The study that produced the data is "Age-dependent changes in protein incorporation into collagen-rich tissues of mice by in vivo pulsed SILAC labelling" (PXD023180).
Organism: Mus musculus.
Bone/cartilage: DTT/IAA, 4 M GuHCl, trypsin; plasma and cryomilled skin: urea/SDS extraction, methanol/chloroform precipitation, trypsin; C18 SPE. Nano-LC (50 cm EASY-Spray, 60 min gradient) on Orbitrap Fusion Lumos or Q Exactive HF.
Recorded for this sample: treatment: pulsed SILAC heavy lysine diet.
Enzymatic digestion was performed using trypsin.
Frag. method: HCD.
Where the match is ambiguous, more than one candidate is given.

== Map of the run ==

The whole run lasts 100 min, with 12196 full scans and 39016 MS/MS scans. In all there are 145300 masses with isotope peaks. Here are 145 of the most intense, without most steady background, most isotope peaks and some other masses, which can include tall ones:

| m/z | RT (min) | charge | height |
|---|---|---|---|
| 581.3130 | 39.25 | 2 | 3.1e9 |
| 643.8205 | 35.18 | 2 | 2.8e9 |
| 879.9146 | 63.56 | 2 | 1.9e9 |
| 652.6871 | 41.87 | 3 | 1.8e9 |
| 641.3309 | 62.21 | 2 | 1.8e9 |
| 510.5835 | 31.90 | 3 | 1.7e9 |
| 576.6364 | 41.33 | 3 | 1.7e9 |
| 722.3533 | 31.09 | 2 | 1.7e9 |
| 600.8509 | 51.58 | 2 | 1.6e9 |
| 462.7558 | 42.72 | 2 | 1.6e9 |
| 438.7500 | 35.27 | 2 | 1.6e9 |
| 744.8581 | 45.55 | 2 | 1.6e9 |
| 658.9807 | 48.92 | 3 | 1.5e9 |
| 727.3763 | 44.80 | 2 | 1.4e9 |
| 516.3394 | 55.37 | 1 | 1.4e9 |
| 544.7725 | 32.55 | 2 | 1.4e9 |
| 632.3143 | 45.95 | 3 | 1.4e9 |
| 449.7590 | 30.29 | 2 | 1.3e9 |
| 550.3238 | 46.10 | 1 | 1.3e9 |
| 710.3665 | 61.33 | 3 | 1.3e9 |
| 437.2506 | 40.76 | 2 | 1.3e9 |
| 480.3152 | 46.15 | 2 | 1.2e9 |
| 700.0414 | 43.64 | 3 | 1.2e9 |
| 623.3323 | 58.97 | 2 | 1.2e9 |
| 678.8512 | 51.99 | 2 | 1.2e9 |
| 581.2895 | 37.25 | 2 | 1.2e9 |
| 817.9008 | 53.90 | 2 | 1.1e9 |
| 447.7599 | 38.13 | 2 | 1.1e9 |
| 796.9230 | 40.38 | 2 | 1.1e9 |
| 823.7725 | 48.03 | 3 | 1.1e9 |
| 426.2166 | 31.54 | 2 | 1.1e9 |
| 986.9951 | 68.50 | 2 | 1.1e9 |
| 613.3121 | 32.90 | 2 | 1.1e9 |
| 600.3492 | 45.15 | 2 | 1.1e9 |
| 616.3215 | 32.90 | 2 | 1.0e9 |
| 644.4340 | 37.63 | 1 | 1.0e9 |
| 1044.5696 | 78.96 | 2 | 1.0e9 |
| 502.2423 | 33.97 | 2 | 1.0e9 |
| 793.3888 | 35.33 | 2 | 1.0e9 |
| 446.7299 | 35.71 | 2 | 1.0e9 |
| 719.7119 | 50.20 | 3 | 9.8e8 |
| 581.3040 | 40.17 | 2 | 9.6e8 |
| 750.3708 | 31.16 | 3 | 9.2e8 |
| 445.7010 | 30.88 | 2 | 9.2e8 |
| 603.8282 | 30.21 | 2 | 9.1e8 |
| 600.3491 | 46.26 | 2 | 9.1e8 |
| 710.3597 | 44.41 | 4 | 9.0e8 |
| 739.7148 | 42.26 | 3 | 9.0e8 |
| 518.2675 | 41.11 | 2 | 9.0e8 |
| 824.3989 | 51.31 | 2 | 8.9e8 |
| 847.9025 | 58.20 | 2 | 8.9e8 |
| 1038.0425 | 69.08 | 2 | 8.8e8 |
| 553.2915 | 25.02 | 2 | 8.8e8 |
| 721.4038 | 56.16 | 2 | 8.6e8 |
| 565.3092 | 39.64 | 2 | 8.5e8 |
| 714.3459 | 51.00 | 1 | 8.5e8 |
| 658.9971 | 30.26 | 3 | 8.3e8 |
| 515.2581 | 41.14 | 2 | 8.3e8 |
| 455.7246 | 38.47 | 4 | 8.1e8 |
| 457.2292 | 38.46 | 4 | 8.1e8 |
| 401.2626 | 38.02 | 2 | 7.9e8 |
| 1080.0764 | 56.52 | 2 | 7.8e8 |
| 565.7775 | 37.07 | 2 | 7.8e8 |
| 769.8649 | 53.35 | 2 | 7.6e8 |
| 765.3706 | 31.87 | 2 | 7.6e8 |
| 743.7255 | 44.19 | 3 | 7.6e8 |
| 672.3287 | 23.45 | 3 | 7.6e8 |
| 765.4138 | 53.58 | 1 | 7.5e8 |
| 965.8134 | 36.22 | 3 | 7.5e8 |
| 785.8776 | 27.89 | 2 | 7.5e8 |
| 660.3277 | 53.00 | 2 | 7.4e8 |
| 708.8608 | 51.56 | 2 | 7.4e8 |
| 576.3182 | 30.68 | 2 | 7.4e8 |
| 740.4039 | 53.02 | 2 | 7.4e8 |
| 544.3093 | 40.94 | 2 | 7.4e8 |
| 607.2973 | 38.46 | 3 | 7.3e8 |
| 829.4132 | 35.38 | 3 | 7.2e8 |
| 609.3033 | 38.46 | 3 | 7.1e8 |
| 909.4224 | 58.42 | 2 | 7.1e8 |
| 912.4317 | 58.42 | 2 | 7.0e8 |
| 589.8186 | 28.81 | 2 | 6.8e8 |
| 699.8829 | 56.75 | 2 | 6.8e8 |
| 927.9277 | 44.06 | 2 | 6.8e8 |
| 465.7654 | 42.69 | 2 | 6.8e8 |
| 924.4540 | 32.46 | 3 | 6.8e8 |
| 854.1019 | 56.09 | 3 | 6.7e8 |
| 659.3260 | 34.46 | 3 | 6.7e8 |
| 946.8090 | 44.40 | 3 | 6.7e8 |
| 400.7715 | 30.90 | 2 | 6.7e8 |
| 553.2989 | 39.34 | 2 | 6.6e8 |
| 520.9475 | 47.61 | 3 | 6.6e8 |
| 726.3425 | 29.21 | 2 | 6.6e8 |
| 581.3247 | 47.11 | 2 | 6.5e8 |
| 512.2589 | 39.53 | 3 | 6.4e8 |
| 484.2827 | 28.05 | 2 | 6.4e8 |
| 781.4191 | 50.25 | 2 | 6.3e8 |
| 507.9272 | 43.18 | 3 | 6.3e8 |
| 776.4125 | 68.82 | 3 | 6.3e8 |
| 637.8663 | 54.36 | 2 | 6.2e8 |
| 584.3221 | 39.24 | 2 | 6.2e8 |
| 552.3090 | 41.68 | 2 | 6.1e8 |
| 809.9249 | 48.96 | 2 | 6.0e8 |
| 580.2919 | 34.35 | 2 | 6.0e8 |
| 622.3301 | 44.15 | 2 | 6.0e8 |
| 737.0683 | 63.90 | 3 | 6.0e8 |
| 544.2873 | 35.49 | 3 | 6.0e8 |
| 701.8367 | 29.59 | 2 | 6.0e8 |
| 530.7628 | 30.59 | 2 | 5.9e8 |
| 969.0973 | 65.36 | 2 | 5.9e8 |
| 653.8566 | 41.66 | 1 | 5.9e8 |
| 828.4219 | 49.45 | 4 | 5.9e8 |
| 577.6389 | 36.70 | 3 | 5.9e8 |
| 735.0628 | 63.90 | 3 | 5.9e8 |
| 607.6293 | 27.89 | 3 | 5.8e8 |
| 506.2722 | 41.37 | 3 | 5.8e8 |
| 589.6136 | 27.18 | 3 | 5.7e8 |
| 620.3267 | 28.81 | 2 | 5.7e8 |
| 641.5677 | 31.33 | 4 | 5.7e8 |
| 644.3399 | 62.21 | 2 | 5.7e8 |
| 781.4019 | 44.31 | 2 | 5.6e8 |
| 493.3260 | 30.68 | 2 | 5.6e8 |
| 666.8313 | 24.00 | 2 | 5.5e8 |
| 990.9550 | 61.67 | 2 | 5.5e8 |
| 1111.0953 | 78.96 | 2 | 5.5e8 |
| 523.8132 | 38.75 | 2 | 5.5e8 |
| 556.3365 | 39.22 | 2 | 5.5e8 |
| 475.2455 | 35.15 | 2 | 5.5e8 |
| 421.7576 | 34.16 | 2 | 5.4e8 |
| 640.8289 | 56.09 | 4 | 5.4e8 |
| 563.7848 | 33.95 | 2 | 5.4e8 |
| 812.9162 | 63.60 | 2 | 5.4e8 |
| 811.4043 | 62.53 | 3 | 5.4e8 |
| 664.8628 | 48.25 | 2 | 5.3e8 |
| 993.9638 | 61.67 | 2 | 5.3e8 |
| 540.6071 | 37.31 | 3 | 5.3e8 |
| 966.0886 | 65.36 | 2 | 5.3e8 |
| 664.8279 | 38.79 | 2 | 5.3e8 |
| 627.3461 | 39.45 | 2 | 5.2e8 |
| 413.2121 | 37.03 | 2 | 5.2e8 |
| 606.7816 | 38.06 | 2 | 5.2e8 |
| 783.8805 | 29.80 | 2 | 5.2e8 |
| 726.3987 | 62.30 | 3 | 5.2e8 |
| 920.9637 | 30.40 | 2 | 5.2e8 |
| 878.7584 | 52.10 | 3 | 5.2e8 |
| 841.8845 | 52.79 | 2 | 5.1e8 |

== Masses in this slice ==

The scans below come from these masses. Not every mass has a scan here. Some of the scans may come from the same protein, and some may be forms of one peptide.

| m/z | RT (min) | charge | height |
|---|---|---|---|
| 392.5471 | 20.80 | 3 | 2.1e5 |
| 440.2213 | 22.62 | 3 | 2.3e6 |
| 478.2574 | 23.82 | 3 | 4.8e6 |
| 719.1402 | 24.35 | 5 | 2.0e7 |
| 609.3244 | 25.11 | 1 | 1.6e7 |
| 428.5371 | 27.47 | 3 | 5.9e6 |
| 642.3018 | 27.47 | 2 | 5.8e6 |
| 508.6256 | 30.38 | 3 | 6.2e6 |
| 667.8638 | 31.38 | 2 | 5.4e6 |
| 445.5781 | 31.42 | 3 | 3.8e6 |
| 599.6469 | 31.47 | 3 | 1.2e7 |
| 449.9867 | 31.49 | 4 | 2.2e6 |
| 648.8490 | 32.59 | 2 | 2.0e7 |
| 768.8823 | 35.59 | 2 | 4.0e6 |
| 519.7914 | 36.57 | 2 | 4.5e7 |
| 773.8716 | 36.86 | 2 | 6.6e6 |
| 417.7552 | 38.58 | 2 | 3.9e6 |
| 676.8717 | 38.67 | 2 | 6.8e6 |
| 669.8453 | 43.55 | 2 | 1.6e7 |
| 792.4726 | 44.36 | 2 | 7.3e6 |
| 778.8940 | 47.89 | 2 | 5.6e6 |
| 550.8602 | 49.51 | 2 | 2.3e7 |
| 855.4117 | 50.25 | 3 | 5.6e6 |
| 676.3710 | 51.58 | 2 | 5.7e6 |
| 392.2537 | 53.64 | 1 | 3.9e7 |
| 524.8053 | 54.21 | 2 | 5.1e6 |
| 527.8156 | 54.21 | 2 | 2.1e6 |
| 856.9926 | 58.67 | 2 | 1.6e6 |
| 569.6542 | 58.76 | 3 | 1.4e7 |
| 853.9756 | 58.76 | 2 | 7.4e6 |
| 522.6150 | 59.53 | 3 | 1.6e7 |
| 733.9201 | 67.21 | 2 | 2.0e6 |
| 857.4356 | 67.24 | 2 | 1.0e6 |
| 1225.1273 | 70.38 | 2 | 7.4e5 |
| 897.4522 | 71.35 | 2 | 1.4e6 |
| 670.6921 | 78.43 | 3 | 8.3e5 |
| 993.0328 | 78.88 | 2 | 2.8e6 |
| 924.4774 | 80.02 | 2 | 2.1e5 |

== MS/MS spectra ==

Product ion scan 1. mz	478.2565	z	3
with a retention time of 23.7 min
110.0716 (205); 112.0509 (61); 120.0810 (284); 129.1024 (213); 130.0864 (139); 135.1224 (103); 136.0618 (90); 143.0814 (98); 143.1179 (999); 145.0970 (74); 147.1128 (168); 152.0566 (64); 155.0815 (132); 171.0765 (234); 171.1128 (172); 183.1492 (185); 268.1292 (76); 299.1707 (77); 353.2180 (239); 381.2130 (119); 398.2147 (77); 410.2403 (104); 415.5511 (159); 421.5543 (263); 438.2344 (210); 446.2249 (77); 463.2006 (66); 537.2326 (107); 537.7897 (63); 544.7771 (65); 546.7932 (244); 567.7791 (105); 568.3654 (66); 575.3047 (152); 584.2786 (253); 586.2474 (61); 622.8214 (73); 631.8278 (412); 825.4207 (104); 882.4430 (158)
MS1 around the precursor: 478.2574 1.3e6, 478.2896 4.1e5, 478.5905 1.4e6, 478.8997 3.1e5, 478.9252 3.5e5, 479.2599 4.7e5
Candidate peptides:
1. GLP[+15.9949]GPIGP[+15.9949]KGEGGHK, 75%
Peak annotations:
y1: 147.1128
y4: 398.2147
y6: 584.2786
y8: 825.4207
y9: 882.4430
y13^2: 631.8278
y13^3: 421.5543
b2: 171.1128
b5: 438.2344
b12^2: 546.7932
b13^2: 575.3047
y1-18: 129.1024
y1-17: 130.0864
y13-18^2: 622.8214
a2: 143.1179
a5: 410.2403
internal P[+15.9949]G-28: 143.0814
internal GP: 155.0815
internal P[+15.9949]G: 171.0765
internal P[+15.9949]GP: 268.1292
internal GP[+15.9949]K: 299.1707
internal LP[+15.9949]GP: 381.2130
Imm-H: 110.0716

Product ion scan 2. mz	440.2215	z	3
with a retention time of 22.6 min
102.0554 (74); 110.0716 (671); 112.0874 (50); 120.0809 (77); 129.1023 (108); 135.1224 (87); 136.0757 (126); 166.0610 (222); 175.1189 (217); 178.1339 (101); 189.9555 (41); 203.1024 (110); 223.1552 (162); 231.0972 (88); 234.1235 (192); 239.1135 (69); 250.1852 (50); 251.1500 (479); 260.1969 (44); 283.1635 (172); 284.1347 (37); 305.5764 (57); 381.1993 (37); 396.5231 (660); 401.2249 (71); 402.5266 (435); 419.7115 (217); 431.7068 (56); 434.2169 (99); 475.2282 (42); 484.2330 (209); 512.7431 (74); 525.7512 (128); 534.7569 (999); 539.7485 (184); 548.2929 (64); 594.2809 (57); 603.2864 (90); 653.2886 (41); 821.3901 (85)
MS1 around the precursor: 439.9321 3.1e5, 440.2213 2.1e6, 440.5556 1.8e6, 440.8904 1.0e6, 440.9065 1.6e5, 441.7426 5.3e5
Candidate peptides:
1. RSHEGETAYIR, 35%
Peak annotations:
y1: 175.1189
b3: 381.1993
b5^2: 284.1347
prec-18^3: 434.2169
Imm-E: 102.0554
Imm-H: 110.0716
Imm-R-17: 112.0874
Imm-Y: 136.0757

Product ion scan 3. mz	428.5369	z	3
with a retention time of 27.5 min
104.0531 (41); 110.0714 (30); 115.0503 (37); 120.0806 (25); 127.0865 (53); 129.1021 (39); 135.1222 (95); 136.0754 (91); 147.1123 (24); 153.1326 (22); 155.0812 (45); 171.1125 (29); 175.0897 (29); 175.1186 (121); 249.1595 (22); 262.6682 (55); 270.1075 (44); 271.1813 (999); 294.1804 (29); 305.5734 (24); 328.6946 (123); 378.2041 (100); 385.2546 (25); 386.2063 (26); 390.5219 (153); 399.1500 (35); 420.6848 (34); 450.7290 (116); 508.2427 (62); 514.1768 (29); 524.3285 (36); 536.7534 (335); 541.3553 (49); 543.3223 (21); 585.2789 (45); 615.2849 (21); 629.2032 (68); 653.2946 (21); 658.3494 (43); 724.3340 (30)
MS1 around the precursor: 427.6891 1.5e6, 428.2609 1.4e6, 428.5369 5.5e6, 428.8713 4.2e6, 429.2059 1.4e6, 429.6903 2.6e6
Candidate peptides:
1. GGPGDEDDPLRR, 99%
Peak annotations:
y1: 175.1186
y4: 541.3553
y4^2: 271.1813
y5^2: 328.6946
y6^2: 386.2063
y7^2: 450.7290
y8^2: 508.2427
y9^2: 536.7534
y10^2: 585.2789
y10^3: 390.5219
b2: 115.0503
y4-17: 524.3285
y4-17^2: 262.6682
internal GP-28: 127.0865
internal GP: 155.0812
internal PGD: 270.1075
internal PGDE: 399.1500
internal PGDED: 514.1768
internal PGDEDD: 629.2032

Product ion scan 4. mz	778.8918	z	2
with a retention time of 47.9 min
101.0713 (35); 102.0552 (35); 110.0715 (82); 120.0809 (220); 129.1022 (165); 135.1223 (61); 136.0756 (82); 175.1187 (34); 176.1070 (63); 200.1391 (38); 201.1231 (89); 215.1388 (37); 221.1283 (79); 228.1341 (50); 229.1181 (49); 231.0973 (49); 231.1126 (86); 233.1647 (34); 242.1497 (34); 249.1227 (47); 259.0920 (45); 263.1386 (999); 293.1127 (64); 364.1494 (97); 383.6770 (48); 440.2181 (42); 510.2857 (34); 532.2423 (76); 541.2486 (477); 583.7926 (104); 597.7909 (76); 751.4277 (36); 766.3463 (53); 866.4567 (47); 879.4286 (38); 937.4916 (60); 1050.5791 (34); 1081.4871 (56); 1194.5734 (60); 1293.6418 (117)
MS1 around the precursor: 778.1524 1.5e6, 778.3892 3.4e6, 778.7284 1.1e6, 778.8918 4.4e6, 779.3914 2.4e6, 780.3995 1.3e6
Candidate peptides:
1. FTEELADLQVEEK[+6.0201], 95%
Peak annotations:
y4: 510.2857
y6: 751.4277
y7: 866.4567
y8: 937.4916
y9: 1050.5791
b2: 249.1227
y1-18: 135.1223
b2-18: 231.1126
a2: 221.1283
Imm-Q: 101.0713
Imm-E: 102.0552
Imm-F: 120.0809

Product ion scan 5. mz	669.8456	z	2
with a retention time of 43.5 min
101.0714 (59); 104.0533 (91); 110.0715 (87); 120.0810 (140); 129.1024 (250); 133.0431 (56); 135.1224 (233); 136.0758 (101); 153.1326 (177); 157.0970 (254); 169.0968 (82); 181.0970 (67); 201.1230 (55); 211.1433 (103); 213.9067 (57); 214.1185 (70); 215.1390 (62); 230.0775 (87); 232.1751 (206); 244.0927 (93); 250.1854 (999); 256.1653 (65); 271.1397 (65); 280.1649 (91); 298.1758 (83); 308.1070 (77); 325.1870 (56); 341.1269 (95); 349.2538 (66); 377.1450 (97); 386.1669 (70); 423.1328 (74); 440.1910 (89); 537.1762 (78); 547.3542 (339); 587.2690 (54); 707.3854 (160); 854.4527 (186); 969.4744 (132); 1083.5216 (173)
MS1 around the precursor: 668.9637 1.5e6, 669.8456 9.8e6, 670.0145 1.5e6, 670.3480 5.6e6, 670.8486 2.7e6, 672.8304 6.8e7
Candidate peptides:
1. VGVNDFC[+57.0215]PTVPK[+6.0201], 99%
Peak annotations:
y1: 153.1326
y2: 250.1854
y3: 349.2538
y5: 547.3542
y6: 707.3854
y7: 854.4527
y8: 969.4744
y9: 1083.5216
b2: 157.0970
b3: 256.1653
y1-18: 135.1224
y2-18: 232.1751
a2: 129.1024
internal TV: 201.1230
internal VN: 214.1185
internal ND: 230.0775
internal GVN: 271.1397
internal PTV-18: 280.1649
internal PTV: 298.1758
internal FC[+57.0215]: 308.1070
internal NDF: 377.1450
internal GVND: 386.1669
internal DFC[+57.0215]: 423.1328
internal NDFC[+57.0215]: 537.1762
Imm-F: 120.0810
Imm-C(cam): 133.0431

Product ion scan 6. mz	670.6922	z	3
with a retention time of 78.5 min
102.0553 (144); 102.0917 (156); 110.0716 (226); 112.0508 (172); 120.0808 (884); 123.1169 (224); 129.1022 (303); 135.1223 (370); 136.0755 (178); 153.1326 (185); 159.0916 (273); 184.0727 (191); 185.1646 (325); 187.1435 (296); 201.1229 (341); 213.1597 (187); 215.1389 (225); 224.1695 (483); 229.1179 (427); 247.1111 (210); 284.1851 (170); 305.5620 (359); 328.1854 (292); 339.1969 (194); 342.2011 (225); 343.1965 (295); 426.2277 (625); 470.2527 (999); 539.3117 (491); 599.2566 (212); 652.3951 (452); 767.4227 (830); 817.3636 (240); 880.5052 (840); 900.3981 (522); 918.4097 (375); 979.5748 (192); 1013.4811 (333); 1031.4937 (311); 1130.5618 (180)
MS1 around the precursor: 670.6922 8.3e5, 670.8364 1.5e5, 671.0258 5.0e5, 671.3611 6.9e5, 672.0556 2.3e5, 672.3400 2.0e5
Candidate peptides:
1. FNAHEFATLVIDILSDAK[+6.0201], 99%
Peak annotations:
y1: 153.1326
y2: 224.1695
y3: 339.1969
y4: 426.2277
y5: 539.3117
y6: 652.3951
y7: 767.4227
y8: 880.5052
y9: 979.5748
b5: 599.2566
b7: 817.3636
b8: 918.4097
b9: 1031.4937
b10: 1130.5618
y1-18: 135.1223
b8-18: 900.3981
b9-18: 1013.4811
internal LV-28: 185.1646
internal TL-28: 187.1435
internal LS: 201.1229
internal LV: 213.1597
internal TL: 215.1389
internal ID: 229.1179
internal VID: 328.1854
internal IDI: 342.2011
Imm-E: 102.0553
Imm-H: 110.0716
Imm-F: 120.0808

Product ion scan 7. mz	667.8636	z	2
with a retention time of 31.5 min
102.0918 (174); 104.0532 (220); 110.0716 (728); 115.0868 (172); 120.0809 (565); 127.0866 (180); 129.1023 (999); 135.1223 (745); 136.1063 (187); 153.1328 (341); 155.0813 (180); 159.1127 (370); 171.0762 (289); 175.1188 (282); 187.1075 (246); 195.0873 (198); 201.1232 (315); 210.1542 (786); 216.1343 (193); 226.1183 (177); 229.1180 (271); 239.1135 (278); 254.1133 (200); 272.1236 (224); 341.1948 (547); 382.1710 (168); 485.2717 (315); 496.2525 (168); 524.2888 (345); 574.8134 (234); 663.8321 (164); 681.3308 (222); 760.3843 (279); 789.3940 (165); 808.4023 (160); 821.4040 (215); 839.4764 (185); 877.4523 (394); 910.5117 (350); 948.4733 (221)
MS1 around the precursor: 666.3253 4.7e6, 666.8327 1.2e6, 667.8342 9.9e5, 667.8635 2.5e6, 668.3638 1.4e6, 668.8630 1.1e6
Candidate peptides:
1. SVTHANALTVMGK[+6.0201], 99%
Peak annotations:
y1: 153.1328
y2: 210.1542
y3: 341.1948
y8: 839.4764
y9: 910.5117
y10^2: 524.2888
y11^2: 574.8134
b2: 187.1075
b5: 496.2525
b7: 681.3308
y1-18: 135.1223
y1-17: 136.1063
b9-18: 877.4523
a2: 159.1127
internal VT: 201.1232
internal TH: 239.1135
Imm-M: 104.0532
Imm-H: 110.0716

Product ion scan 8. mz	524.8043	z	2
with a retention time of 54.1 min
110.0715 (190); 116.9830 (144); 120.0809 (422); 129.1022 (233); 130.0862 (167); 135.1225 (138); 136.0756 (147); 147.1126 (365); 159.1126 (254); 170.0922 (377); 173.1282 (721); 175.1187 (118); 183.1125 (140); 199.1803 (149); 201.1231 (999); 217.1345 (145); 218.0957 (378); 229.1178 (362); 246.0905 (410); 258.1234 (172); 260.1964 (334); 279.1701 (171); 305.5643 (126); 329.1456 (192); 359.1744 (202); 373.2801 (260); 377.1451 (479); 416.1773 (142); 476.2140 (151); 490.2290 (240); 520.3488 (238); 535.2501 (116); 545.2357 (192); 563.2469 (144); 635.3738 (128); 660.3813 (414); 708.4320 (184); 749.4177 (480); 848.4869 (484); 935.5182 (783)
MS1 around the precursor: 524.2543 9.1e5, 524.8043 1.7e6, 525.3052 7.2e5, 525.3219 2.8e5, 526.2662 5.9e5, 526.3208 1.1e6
Candidate peptides:
1. ISVNDFIIK, 99%
Peak annotations:
y1: 147.1126
y2: 260.1964
y3: 373.2801
y4: 520.3488
y5: 635.3738
y6: 749.4177
y7: 848.4869
y8: 935.5182
b2: 201.1231
y1-18: 129.1022
y1-17: 130.0862
b2-18: 183.1125
a2: 173.1282
internal VND: 329.1456
internal NDF: 377.1451
internal SVND: 416.1773
internal VNDF: 476.2140
internal NDFI: 490.2290
Imm-F: 120.0809

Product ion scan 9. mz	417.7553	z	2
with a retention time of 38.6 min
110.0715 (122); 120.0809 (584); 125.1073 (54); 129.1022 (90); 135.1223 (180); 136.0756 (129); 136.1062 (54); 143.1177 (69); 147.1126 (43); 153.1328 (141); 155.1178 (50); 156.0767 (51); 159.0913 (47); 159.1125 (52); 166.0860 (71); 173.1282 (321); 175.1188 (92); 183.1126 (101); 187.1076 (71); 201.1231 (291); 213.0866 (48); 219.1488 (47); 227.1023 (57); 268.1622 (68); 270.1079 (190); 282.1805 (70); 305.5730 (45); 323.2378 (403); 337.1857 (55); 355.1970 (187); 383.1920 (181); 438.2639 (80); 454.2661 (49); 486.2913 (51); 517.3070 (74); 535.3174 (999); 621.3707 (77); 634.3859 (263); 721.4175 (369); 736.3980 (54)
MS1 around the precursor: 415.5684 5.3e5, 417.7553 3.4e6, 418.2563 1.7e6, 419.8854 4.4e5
Candidate peptides:
1. LSVPDGLK[+6.0201], 99%
Peak annotations:
y1: 153.1328
y3: 323.2378
y4: 438.2639
y5: 535.3174
y5^2: 268.1622
y6: 634.3859
y7: 721.4175
b2: 201.1231
y1-18: 135.1223
y1-17: 136.1062
y5-18: 517.3070
b2-18: 183.1126
b3-18: 282.1805
a2: 173.1282
internal SV-28: 159.1125
internal SV: 187.1076
internal PD: 213.0866
internal PDG: 270.1079
internal PDGL: 383.1920

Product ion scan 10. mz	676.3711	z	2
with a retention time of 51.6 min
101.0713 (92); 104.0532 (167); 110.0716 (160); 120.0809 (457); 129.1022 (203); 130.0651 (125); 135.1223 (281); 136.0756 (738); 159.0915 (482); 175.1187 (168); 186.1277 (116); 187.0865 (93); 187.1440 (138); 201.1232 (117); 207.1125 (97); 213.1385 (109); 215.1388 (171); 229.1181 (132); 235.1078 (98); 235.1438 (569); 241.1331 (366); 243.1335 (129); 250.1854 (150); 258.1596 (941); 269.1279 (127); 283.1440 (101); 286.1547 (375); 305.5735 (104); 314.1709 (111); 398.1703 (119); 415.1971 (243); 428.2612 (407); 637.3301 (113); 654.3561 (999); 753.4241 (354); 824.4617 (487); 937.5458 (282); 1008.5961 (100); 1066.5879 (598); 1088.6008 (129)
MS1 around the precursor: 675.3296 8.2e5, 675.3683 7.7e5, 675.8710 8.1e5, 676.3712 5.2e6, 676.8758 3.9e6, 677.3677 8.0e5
Candidate peptides:
1. WVELAVPEGPVR, 99%
Peak annotations:
y1: 175.1187
y4: 428.2612
y6: 654.3561
y7: 753.4241
y8: 824.4617
y9: 937.5458
y10: 1066.5879
b2: 286.1547
b3: 415.1971
y6-17: 637.3301
a2: 258.1596
internal VE-28: 201.1232
internal EL-28: 215.1388
internal VE: 229.1181
internal EL: 243.1335
internal ELA: 314.1709
Imm-W: 159.0915

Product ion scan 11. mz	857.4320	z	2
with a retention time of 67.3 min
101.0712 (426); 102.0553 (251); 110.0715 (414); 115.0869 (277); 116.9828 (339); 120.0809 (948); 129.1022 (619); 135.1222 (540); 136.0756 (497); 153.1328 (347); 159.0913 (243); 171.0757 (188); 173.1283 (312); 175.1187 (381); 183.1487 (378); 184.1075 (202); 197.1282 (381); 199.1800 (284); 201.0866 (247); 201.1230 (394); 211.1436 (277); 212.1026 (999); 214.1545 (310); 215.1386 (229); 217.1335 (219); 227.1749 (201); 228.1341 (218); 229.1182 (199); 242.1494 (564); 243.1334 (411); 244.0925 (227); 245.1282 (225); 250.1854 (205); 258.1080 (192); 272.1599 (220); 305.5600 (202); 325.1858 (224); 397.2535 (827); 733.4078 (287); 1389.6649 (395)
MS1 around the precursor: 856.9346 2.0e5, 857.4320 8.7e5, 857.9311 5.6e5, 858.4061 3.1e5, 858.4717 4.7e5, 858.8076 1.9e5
Candidate peptides:
1. IPNPDFFEDLEPFK[+6.0201], 35%
Peak annotations:
y1: 153.1328
y3: 397.2535
y11: 1389.6649
b2: 211.1436
b3: 325.1858
y1-18: 135.1222
a2: 183.1487
Imm-E: 102.0553
Imm-F: 120.0809

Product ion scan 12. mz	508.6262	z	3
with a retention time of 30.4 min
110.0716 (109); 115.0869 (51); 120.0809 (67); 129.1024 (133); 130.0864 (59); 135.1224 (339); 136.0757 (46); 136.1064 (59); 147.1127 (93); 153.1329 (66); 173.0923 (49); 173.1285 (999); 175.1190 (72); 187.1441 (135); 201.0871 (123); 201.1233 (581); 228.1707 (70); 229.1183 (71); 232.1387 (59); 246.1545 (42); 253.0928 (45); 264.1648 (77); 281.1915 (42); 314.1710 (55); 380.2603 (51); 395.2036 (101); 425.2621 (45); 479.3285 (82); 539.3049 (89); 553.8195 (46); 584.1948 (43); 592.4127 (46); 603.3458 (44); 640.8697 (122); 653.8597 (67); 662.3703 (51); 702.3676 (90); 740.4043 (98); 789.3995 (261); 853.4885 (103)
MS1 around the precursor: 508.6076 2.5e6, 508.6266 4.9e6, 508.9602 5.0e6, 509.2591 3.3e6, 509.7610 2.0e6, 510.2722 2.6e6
Candidate peptides:
1. SLAELR[+0.9840]IHDNKVK, 20%
2. SLAELRIHDNKVK at M+1, 20%
The 1 Da shift has two readings: isotope or deamidation.
Peak annotations, taking the likeliest candidate:
y1: 147.1127
y5: 603.3458
y6: 740.4043
y7: 853.4885
y11^2: 662.3703
b2: 201.1233
y1-18: 129.1024
y1-17: 130.0864
y2-18: 228.1707
y9-17^2: 553.8195
y11-17^2: 653.8597
a2: 173.1285
internal AE-28: 173.0923
internal AE: 201.0871
internal HD: 253.0928
internal LAE: 314.1710
Imm-H: 110.0716

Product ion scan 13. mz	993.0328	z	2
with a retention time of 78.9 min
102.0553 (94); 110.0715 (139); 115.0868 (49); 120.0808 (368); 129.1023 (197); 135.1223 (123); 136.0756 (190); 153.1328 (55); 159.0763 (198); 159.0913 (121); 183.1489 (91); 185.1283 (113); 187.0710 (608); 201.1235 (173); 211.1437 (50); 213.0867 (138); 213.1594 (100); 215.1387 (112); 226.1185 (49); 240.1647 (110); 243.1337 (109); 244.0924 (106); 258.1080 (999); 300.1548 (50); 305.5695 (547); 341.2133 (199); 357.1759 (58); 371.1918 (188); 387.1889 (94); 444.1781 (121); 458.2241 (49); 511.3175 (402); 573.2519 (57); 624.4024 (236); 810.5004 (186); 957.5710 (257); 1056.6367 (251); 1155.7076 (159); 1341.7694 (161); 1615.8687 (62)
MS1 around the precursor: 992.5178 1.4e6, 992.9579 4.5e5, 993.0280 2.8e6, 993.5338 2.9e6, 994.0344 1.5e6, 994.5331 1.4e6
Candidate peptides:
1. DAALSDAGEVVFSVLGLTSK[+6.0201], 99%
Peak annotations:
y1: 153.1328
y2: 240.1647
y3: 341.2133
y5: 511.3175
y6: 624.4024
y8: 810.5004
y9: 957.5710
y10: 1056.6367
y11: 1155.7076
y13: 1341.7694
b2: 187.0710
b3: 258.1080
b4: 371.1918
b5: 458.2241
b6: 573.2519
y1-18: 135.1223
a2: 159.0763
internal AL: 185.1283
internal LS: 201.1235
internal VL: 213.1594
internal LT: 215.1387
internal DAG: 244.0924
internal AGEV: 357.1759
internal ALSD: 387.1889
Imm-E: 102.0553
Imm-F: 120.0808

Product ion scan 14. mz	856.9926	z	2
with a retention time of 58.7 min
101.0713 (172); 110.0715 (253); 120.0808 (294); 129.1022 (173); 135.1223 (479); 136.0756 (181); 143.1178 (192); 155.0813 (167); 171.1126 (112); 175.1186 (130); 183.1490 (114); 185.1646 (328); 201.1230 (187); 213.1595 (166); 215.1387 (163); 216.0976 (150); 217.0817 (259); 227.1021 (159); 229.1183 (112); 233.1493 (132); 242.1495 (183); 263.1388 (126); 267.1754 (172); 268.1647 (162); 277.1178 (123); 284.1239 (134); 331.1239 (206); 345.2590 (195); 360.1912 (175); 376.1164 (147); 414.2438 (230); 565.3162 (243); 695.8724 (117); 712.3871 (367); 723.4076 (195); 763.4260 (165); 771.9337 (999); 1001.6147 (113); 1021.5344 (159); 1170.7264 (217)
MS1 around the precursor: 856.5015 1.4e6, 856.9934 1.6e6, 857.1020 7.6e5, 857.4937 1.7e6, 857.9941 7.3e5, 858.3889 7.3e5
Candidate peptides:
1. GLPPTLLELHLDFNK[+6.0201], 45%
Peak annotations:
y2: 267.1754
y3: 414.2438
y8: 1021.5344
y12^2: 723.4076
y13^2: 771.9337
b2: 171.1126
b3: 268.1647
y1-18: 135.1223
y13-17^2: 763.4260
a2: 143.1178
Imm-H: 110.0715
Imm-F: 120.0808

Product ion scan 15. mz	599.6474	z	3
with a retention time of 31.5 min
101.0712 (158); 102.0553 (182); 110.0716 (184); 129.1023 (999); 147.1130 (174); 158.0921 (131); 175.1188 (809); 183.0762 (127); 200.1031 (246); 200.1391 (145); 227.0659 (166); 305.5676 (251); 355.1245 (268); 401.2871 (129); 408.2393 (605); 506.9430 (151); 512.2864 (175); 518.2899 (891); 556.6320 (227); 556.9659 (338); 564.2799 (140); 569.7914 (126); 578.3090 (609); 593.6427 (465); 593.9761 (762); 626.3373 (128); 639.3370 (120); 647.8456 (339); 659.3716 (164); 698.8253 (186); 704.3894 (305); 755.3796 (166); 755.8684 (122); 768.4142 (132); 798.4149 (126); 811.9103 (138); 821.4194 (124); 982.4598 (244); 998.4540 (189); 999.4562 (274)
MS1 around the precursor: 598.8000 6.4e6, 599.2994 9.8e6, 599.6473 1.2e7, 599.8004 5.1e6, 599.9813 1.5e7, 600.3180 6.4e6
Candidate peptides:
1. EDQIRPQDREELLR, 90%
Peak annotations:
y1: 175.1188
y3: 401.2871
y5: 659.3716
y6^2: 408.2393
y9^2: 578.3090
y12^3: 518.2899
y13^3: 556.6320
b8: 982.4598
b11^2: 698.8253
b13^2: 811.9103
y1-17: 158.0921
y10-17^2: 647.8456
y11-17^2: 704.3894
y12-17^2: 768.4142
b2-18: 227.0659
b3-18: 355.1245
a1: 102.0553
prec-18^3: 593.6427
prec-17^3: 593.9761
Imm-Q: 101.0712
y13^3 M+1: 556.9659

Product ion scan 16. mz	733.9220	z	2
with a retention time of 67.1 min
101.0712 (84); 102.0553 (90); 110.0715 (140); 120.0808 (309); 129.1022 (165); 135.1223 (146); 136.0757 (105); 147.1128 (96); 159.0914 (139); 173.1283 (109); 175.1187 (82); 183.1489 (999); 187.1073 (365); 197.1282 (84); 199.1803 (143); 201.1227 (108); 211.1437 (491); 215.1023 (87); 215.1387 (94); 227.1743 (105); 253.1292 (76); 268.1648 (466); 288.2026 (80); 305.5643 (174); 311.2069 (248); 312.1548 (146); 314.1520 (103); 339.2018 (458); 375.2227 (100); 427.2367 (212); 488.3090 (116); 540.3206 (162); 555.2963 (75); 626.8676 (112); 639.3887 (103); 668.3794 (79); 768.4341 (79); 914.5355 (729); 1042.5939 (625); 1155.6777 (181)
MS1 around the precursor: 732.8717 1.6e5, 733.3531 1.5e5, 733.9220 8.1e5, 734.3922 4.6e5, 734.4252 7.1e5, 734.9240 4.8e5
Candidate peptides:
1. DVPLGAPLCIIVEK, 90%
Peak annotations:
y1: 147.1128
y3: 375.2227
y4: 488.3090
y8: 914.5355
y10: 1042.5939
y11: 1155.6777
y12^2: 626.8676
b2: 215.1023
b3: 312.1548
y1-18: 129.1022
a2: 187.1073
internal PLG: 268.1648
internal PLC: 314.1520
internal PLGA: 339.2018
internal PLCI: 427.2367
internal PLCII: 540.3206
internal PLCIIV: 639.3887
Imm-E: 102.0553

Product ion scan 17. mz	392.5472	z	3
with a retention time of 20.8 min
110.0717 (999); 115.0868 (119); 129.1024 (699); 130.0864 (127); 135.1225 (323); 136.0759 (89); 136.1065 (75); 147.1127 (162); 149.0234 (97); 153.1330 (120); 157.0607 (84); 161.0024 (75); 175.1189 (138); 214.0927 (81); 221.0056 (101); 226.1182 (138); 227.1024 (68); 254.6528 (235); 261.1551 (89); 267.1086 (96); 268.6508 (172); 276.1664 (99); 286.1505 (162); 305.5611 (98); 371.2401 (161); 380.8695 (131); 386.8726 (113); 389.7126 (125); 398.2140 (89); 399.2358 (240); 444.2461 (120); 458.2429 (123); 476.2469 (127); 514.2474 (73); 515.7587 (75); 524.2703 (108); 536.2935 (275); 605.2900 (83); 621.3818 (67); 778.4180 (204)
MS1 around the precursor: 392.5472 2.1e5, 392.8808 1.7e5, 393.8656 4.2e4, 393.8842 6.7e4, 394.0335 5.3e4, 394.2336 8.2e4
Candidate peptides:
1. REIHLEHNK, 99%
Peak annotations:
y1: 147.1127
y2: 261.1551
y3: 398.2140
b2: 286.1505
b3: 399.2358
b4: 536.2935
b4^2: 268.6508
b6: 778.4180
b6^2: 389.7126
b7^2: 458.2429
y1-18: 129.1024
y1-17: 130.0864
a3: 371.2401
prec-17^3: 386.8726
internal EH: 267.1086
Imm-H: 110.0717

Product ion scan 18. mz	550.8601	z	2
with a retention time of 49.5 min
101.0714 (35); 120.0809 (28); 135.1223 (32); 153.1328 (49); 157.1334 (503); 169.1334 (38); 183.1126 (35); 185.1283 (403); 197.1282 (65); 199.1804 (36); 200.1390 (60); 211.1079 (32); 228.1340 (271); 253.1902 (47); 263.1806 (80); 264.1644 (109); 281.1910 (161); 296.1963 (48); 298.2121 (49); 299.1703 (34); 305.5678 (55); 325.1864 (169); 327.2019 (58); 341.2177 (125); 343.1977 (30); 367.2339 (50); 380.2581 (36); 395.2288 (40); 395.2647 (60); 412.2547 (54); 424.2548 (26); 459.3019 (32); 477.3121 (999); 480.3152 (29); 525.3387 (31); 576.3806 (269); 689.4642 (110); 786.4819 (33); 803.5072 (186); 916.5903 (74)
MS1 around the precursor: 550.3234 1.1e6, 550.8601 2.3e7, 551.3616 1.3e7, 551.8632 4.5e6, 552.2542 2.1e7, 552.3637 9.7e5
Candidate peptides:
1. ALLNLVPVQK[+6.0201], 99%
Peak annotations:
y1: 153.1328
y2: 281.1910
y3: 380.2581
y4: 477.3121
y5: 576.3806
y6: 689.4642
y7: 803.5072
y8: 916.5903
b2: 185.1283
b3: 298.2121
b4: 412.2547
b5: 525.3387
y1-18: 135.1223
y2-18: 263.1806
y2-17: 264.1644
y4-18: 459.3019
y7-17: 786.4819
b4-17: 395.2288
a2: 157.1334
internal VP-28: 169.1334
internal VP: 197.1282
internal LN-28: 200.1390
internal LN: 228.1340
internal VPV: 296.1963
internal PVQ: 325.1864
internal NLV: 327.2019
internal LLN: 341.2177
internal NLVP: 424.2548
Imm-Q: 101.0714

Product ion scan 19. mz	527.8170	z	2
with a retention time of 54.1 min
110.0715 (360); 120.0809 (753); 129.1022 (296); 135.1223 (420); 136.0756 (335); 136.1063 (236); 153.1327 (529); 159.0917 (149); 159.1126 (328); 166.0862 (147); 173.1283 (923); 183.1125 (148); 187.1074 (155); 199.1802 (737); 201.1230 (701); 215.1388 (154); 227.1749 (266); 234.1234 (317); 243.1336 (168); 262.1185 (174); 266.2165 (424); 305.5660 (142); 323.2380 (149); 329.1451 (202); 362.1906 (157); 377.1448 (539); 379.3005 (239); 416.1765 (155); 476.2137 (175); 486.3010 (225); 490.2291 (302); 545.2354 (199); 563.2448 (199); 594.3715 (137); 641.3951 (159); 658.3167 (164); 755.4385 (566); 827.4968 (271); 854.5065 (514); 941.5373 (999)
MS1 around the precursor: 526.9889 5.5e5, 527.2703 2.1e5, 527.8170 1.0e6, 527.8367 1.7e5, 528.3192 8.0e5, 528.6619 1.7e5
Compared with scan 8, this peptide measures about 6.03 Da heavier. The peaks in common include scan 8's b2. Shifted by that mass: that scan's y1 to 153.1327, y2 to 266.2165, y3 to 379.3005, y5 to 641.3951, y6 to 755.4385.
Candidate peptides:
1. ISVNDFIIK[+6.0201], 99%
Peak annotations:
y1: 153.1327
y2: 266.2165
y3: 379.3005
y5: 641.3951
y6: 755.4385
y7: 854.5065
y8: 941.5373
b2: 201.1230
y1-18: 135.1223
y1-17: 136.1063
b2-18: 183.1125
b6-18: 658.3167
a2: 173.1283
internal SV-28: 159.1126
internal SV: 187.1074
internal II-28: 199.1802
internal II: 227.1749
internal VND: 329.1451
internal NDF: 377.1448
internal SVND: 416.1765
internal VNDF: 476.2137
internal NDFI: 490.2291
Imm-F: 120.0809

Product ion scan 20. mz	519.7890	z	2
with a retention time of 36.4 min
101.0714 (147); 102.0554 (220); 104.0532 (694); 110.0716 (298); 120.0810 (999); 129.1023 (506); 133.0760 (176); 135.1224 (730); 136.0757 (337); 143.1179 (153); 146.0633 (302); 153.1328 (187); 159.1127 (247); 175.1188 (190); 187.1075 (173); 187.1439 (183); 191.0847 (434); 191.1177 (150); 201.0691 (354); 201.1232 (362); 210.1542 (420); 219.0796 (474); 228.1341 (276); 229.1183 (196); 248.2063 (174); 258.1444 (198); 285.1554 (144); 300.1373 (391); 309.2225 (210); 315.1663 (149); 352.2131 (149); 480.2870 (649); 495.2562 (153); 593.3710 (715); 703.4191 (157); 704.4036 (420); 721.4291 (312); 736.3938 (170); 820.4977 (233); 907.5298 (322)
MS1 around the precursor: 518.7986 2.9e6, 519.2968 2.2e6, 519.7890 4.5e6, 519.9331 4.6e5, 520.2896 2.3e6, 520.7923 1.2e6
Candidate peptides:
1. MSVQLGNVGK[+6.0201], 99%
Peak annotations:
y1: 153.1328
y2: 210.1542
y3: 309.2225
y5: 480.2870
y6: 593.3710
y7: 721.4291
y8: 820.4977
y9: 907.5298
b2: 219.0796
y1-18: 135.1224
y7-17: 704.4036
b2-18: 201.0691
b3-18: 300.1373
a2: 191.0847
internal SV-28: 159.1127
internal SV: 187.1075
internal VQ: 228.1341
internal LGN: 285.1554
internal SVQ: 315.1663
Imm-Q: 101.0714
Imm-M: 104.0532

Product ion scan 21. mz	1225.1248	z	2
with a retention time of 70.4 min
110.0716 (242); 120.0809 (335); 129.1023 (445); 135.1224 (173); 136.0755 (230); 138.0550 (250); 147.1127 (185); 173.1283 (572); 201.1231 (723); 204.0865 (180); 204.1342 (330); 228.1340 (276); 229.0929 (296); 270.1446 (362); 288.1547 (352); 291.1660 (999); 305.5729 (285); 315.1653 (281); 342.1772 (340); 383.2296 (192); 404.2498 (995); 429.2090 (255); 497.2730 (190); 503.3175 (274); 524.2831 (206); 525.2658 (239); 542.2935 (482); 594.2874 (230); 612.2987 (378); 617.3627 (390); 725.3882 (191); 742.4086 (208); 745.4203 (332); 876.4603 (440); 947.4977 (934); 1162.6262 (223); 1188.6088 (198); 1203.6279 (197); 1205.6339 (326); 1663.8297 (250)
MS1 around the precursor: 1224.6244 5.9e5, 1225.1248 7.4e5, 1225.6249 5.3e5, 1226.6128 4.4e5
Candidate peptides:
1. TVSLNNLSADEVTRAMQ[+0.9840]NVLSGK at M+1, 75%
2. TVSLNNLSADEVTRAMQN[+0.9840]VLSGK at M+1, 5%
Peak annotations, taking the likeliest candidate:
y1: 147.1127
y2: 204.1342
y3: 291.1660
y4: 404.2498
y5: 503.3175
y6: 617.3627
y11: 1205.6339
b2: 201.1231
b3: 288.1547
b7: 742.4086
y1-18: 129.1023
y11-17: 1188.6088
b3-18: 270.1446
b4-18: 383.2296
b5-18: 497.2730
b6-17: 612.2987
b7-17: 725.3882
a2: 173.1283
internal LN: 228.1340
internal NN: 229.0929
internal SLN: 315.1653
internal LNN: 342.1772
internal SLNN: 429.2090

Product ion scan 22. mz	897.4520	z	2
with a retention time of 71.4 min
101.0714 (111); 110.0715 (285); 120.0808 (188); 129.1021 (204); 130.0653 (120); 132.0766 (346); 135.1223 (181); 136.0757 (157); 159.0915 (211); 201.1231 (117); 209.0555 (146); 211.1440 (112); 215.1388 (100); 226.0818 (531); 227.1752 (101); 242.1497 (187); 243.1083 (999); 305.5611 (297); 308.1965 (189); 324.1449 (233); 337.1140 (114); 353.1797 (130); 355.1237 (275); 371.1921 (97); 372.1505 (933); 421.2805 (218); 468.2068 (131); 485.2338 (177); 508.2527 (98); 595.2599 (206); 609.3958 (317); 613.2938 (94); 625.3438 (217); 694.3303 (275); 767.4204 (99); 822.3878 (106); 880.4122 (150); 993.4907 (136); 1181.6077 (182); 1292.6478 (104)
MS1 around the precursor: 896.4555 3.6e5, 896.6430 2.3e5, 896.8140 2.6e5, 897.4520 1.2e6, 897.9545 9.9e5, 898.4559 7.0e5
Candidate peptides:
1. NQELQWVEAAHWIGL, 90%
Peak annotations:
y5: 625.3438
y7: 767.4204
y10: 1181.6077
b2: 243.1083
b3: 372.1505
b4: 485.2338
b5: 613.2938
y11-17: 1292.6478
b2-17: 226.0818
b3-17: 355.1237
b4-17: 468.2068
internal LQ: 242.1497
internal HW: 324.1449
internal QEL-18: 353.1797
internal QEL: 371.1921
Imm-Q: 101.0714
Imm-H: 110.0715
Imm-W: 159.0915

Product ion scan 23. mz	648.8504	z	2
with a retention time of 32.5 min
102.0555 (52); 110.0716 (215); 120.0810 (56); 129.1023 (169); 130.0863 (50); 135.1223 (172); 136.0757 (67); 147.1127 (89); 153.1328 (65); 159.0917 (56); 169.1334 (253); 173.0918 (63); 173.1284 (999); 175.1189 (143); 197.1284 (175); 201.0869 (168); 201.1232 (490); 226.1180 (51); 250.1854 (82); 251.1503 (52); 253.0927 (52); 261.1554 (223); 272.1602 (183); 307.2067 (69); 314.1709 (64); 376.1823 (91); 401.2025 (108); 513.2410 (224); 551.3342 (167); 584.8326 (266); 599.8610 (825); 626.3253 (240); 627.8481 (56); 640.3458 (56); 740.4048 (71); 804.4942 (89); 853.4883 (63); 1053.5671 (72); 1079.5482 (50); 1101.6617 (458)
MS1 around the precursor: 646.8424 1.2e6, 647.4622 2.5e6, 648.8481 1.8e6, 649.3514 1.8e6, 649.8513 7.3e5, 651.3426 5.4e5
Candidate peptides:
1. SLAELR[+0.9840]IHDNK, 90%
Peak annotations:
y1: 147.1127
y2: 261.1554
y3: 376.1823
y4: 513.2410
y5: 626.3253
b2: 201.1232
b3: 272.1602
b4: 401.2025
y1-18: 129.1023
y1-17: 130.0863
y9-17: 1079.5482
a2: 173.1284
internal AE-28: 173.0918
internal AE: 201.0869
internal IH: 251.1503
internal HD: 253.0927
internal LAE: 314.1709
Imm-E: 102.0555
Imm-H: 110.0716

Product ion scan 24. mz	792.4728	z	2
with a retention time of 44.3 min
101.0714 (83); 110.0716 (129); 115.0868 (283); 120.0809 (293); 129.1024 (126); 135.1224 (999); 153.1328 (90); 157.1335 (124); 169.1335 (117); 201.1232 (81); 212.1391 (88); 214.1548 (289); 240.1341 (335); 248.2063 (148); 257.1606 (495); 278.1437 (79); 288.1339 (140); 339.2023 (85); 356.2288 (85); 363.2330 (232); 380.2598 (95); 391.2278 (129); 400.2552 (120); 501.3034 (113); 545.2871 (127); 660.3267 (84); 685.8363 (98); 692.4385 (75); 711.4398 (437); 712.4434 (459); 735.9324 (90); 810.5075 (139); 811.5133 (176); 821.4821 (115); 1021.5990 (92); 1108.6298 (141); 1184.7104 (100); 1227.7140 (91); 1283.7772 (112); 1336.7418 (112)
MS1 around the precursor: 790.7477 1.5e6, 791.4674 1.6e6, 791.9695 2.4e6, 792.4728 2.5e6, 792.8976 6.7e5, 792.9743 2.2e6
Candidate peptides:
1. IK[+6.0201]DLSTVEALQNLK[+6.0201], 99%
Peak annotations:
y1: 153.1328
y3: 380.2598
y6: 692.4385
y7: 821.4821
y9: 1021.5990
y10: 1108.6298
y12: 1336.7418
y13^2: 735.9324
b2: 248.2063
b3: 363.2330
y1-18: 135.1224
Imm-Q: 101.0714

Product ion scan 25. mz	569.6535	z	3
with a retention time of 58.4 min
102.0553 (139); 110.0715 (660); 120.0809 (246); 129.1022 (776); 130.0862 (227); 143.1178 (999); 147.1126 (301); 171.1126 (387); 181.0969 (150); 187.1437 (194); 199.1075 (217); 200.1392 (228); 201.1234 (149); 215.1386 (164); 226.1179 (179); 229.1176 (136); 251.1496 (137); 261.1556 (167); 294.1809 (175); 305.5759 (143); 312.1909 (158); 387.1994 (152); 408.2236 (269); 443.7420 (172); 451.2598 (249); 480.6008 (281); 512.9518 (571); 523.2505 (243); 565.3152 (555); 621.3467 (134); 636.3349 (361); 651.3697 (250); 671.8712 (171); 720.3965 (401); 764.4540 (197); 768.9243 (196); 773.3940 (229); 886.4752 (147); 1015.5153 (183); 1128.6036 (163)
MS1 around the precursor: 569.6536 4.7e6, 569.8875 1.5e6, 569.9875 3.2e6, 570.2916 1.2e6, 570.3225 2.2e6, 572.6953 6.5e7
Candidate peptides:
1. GLPPTLLELHLDFNK, 99%
Peak annotations:
y1: 147.1126
y2: 261.1556
y3: 408.2236
y4: 523.2505
y5: 636.3349
y6: 773.3940
y6^2: 387.1994
y7: 886.4752
y7^2: 443.7420
y8: 1015.5153
y9: 1128.6036
y10^2: 621.3467
y11^2: 671.8712
y12^2: 720.3965
y12^3: 480.6008
y13^2: 768.9243
y13^3: 512.9518
b2: 171.1126
y1-18: 129.1022
y1-17: 130.0862
a2: 143.1178
internal PT-18: 181.0969
internal TL-28: 187.1437
internal PT: 199.1075
internal LD-28: 201.1234
internal TL: 215.1386
internal LD: 229.1176
internal LH: 251.1496
internal PTL-18: 294.1809
internal PTL: 312.1909
internal PPTLLE: 651.3697
Imm-E: 102.0553
Imm-H: 110.0715
Imm-F: 120.0809

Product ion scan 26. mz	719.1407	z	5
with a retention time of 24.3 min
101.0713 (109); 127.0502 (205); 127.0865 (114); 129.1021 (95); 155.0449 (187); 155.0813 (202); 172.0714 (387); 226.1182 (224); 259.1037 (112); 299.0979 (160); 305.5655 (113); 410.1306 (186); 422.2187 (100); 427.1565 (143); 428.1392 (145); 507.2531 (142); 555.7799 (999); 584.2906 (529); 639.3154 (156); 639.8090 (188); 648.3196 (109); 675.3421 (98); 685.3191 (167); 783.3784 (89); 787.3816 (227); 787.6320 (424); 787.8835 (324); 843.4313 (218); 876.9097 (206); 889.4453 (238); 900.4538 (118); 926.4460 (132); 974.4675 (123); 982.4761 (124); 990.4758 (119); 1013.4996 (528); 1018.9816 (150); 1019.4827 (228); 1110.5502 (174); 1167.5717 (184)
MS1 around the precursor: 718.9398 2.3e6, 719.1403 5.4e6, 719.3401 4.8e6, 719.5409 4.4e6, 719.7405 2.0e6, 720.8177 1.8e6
Candidate peptides: unidentified

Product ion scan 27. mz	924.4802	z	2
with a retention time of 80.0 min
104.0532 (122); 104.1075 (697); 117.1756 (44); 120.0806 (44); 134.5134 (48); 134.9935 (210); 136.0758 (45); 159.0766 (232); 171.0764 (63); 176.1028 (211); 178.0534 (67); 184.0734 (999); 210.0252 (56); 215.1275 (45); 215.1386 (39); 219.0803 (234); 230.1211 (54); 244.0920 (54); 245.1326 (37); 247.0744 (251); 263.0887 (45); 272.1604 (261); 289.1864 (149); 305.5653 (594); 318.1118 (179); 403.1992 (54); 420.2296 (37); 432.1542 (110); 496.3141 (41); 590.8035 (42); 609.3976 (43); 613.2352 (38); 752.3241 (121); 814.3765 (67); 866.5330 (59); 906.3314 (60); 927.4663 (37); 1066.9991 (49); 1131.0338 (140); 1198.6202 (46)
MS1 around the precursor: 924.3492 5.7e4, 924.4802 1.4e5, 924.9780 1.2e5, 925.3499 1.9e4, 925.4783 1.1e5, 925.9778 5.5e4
Candidate peptides:
1. DMANPTALLLSAVMMLR[+0.9840], 90%
Peak annotations:
y1: 176.1028
y2: 289.1864
y3: 420.2296
b2: 247.0744
b3: 318.1118
b4: 432.1542
b8: 814.3765
b9: 927.4663
b12: 1198.6202
y1-17: 159.0766
y2-17: 272.1604
y3-17: 403.1992
b6-17: 613.2352
a2: 219.0803
internal PTALL: 496.3141
internal PTALLL: 609.3976
Imm-M: 104.0532

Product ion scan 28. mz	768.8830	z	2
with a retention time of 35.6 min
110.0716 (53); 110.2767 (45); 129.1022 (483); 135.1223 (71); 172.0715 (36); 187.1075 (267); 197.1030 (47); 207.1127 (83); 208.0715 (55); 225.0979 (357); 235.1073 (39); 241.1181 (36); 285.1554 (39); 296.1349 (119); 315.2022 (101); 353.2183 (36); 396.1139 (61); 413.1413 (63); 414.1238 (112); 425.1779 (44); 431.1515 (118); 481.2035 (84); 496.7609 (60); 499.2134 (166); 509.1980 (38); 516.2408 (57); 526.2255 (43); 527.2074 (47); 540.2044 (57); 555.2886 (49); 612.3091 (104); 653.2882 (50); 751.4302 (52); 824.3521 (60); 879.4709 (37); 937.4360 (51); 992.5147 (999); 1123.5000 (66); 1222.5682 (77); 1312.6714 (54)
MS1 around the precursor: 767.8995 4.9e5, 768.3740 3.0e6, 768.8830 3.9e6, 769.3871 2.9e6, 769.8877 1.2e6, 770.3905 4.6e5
Candidate peptides:
1. SHAEDLGNLEGVKPA, 99%
Peak annotations:
y2: 187.1075
y3: 315.2022
y13: 1312.6714
b2: 225.0979
b3: 296.1349
b4: 425.1779
b5: 540.2044
b6: 653.2882
b8: 824.3521
b9: 937.4360
b11: 1123.5000
b12: 1222.5682
a2: 197.1030
internal LGN: 285.1554
Imm-H: 110.0716

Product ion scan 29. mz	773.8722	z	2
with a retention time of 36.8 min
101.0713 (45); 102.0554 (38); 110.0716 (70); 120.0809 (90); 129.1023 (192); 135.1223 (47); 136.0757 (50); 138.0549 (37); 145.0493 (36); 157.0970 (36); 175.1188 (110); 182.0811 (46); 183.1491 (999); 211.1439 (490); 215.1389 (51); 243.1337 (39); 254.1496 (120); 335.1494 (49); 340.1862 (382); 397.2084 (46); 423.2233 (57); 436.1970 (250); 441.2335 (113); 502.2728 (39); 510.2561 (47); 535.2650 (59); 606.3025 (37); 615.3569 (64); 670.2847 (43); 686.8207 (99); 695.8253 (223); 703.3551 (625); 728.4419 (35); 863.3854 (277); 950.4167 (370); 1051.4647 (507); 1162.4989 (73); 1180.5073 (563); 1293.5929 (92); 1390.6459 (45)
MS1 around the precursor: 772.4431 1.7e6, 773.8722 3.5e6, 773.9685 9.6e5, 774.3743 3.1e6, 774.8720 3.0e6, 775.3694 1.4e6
Candidate peptides:
1. GVPIETSC[+57.0215]PAVTC[+57.0215]R, 99%
Peak annotations:
y1: 175.1188
y2: 335.1494
y3: 436.1970
y4: 535.2650
y5: 606.3025
y6: 703.3551
y7: 863.3854
y8: 950.4167
y9: 1051.4647
y10: 1180.5073
y11: 1293.5929
y12: 1390.6459
y12^2: 695.8253
b2: 157.0970
b3: 254.1496
y10-18: 1162.4989
y12-18^2: 686.8207
a2: 129.1023
internal PI-28: 183.1491
internal PI: 211.1439
internal IE-28: 215.1389
internal IE: 243.1337
internal PIE: 340.1862
internal PIET: 441.2335
Imm-E: 102.0554

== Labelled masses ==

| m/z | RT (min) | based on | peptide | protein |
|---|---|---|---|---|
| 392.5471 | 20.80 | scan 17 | REIHLEHNK | Aspn |
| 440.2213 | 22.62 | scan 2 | RSHEGETAYIR (only a guess) | Srsf1, if the peptide is right |
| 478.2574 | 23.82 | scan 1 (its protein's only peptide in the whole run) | GLP[+15.9949]GPIGP[+15.9949]KGEGGHK (uncertain) | Col8a1, if the peptide is right (rests on one peptide) |
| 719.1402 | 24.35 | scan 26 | unassigned | - |
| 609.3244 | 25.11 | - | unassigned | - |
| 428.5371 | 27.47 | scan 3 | GGPGDEDDPLRR | Slc4a1 |
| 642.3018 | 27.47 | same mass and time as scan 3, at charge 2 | GGPGDEDDPLRR | Slc4a1 |
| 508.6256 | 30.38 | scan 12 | SLAELR[+0.9840]IHDNKVK (only a guess) | Aspn, if the peptide is right |
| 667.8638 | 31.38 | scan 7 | SVTHANALTVMGK[+6.0201] | Slc4a1 |
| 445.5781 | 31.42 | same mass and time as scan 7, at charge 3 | SVTHANALTVMGK[+6.0201] | Slc4a1 |
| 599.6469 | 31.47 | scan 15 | EDQIRPQDREELLR | Slc4a1 |
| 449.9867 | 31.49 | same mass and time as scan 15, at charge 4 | EDQIRPQDREELLR | Slc4a1 |
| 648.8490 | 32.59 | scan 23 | SLAELR[+0.9840]IHDNK | Aspn |
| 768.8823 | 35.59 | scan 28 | SHAEDLGNLEGVKPA | Slc4a1 |
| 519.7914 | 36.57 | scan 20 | MSVQLGNVGK[+6.0201] | Aspn |
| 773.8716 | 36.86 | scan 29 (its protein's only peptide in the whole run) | GVPIETSC[+57.0215]PAVTC[+57.0215]R | Ly6c1 (or a close relative) (rests on one peptide) |
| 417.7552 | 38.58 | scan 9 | LSVPDGLK[+6.0201] | Slc4a1 |
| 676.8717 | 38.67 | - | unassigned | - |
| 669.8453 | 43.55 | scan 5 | VGVNDFC[+57.0215]PTVPK[+6.0201] | Aspn |
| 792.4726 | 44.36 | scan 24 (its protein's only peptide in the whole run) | IK[+6.0201]DLSTVEALQNLK[+6.0201] | Anp32e (rests on one peptide) |
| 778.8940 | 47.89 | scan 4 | FTEELADLQVEEK[+6.0201] | Obscn |
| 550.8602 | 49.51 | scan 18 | ALLNLVPVQK[+6.0201] | Slc4a1 |
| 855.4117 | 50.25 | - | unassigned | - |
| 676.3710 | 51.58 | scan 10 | WVELAVPEGPVR | Obscn |
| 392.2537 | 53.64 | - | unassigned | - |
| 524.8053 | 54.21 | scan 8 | ISVNDFIIK | Dlat |
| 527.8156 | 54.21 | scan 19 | ISVNDFIIK[+6.0201] | Dlat |
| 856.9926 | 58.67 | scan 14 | GLPPTLLELHLDFNK[+6.0201] (only a guess) | Aspn, if the peptide is right |
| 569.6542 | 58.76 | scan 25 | GLPPTLLELHLDFNK | Aspn |
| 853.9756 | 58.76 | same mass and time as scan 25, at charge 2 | GLPPTLLELHLDFNK | Aspn |
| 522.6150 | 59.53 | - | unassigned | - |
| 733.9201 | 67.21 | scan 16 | DVPLGAPLCIIVEK | Dlat |
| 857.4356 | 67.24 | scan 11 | IPNPDFFEDLEPFK[+6.0201] (only a guess) | Canx, if the peptide is right |
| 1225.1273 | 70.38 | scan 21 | TVSLNNLSADEVTRAMQ[+0.9840]NVLSGK at M+1 (uncertain) | Ndufa2, if the peptide is right |
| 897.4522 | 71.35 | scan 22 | NQELQWVEAAHWIGL | Slc4a1 |
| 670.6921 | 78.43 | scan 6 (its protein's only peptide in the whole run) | FNAHEFATLVIDILSDAK[+6.0201] | Git2 (rests on one peptide) |
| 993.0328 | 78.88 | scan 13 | DAALSDAGEVVFSVLGLTSK[+6.0201] | Obscn |
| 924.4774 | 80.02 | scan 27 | DMANPTALLLSAVMMLR[+0.9840] | Idh3a |

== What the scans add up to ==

- Scans 3, 7, 9, 15, 18, 22 and 28: 7 peptides of Band 3 anion transport protein (Slc4a1, P04919). These scans cover residues 84-98, 156-169, 176-190, 344-353, 382-393, 650-657 and 749-761 of its 929 residues.
- Scans 4, 10 and 13: 3 peptides of Obscurin (Obscn, A2AAJ9). These scans cover residues 439-450, 3230-3249 and 3350-3362 of its 8886 residues.
- Scans 5, 17, 20, 23 and 25: 5 peptides of Asporin (Aspn, Q99MQ4). These scans cover residues 165-175, 231-245, 285-293, 320-331 and 364-373 of its 373 residues. Scans 12 and 14 may belong here too.
- Scans 8, 16 and 19: 2 peptides of Dihydrolipoyllysine-residue acetyltransferase component of pyruvate dehydrogenase complex, mitochondrial (Dlat, Q8BMF4). These scans cover residues 282-295 and 469-477 of its 642 residues.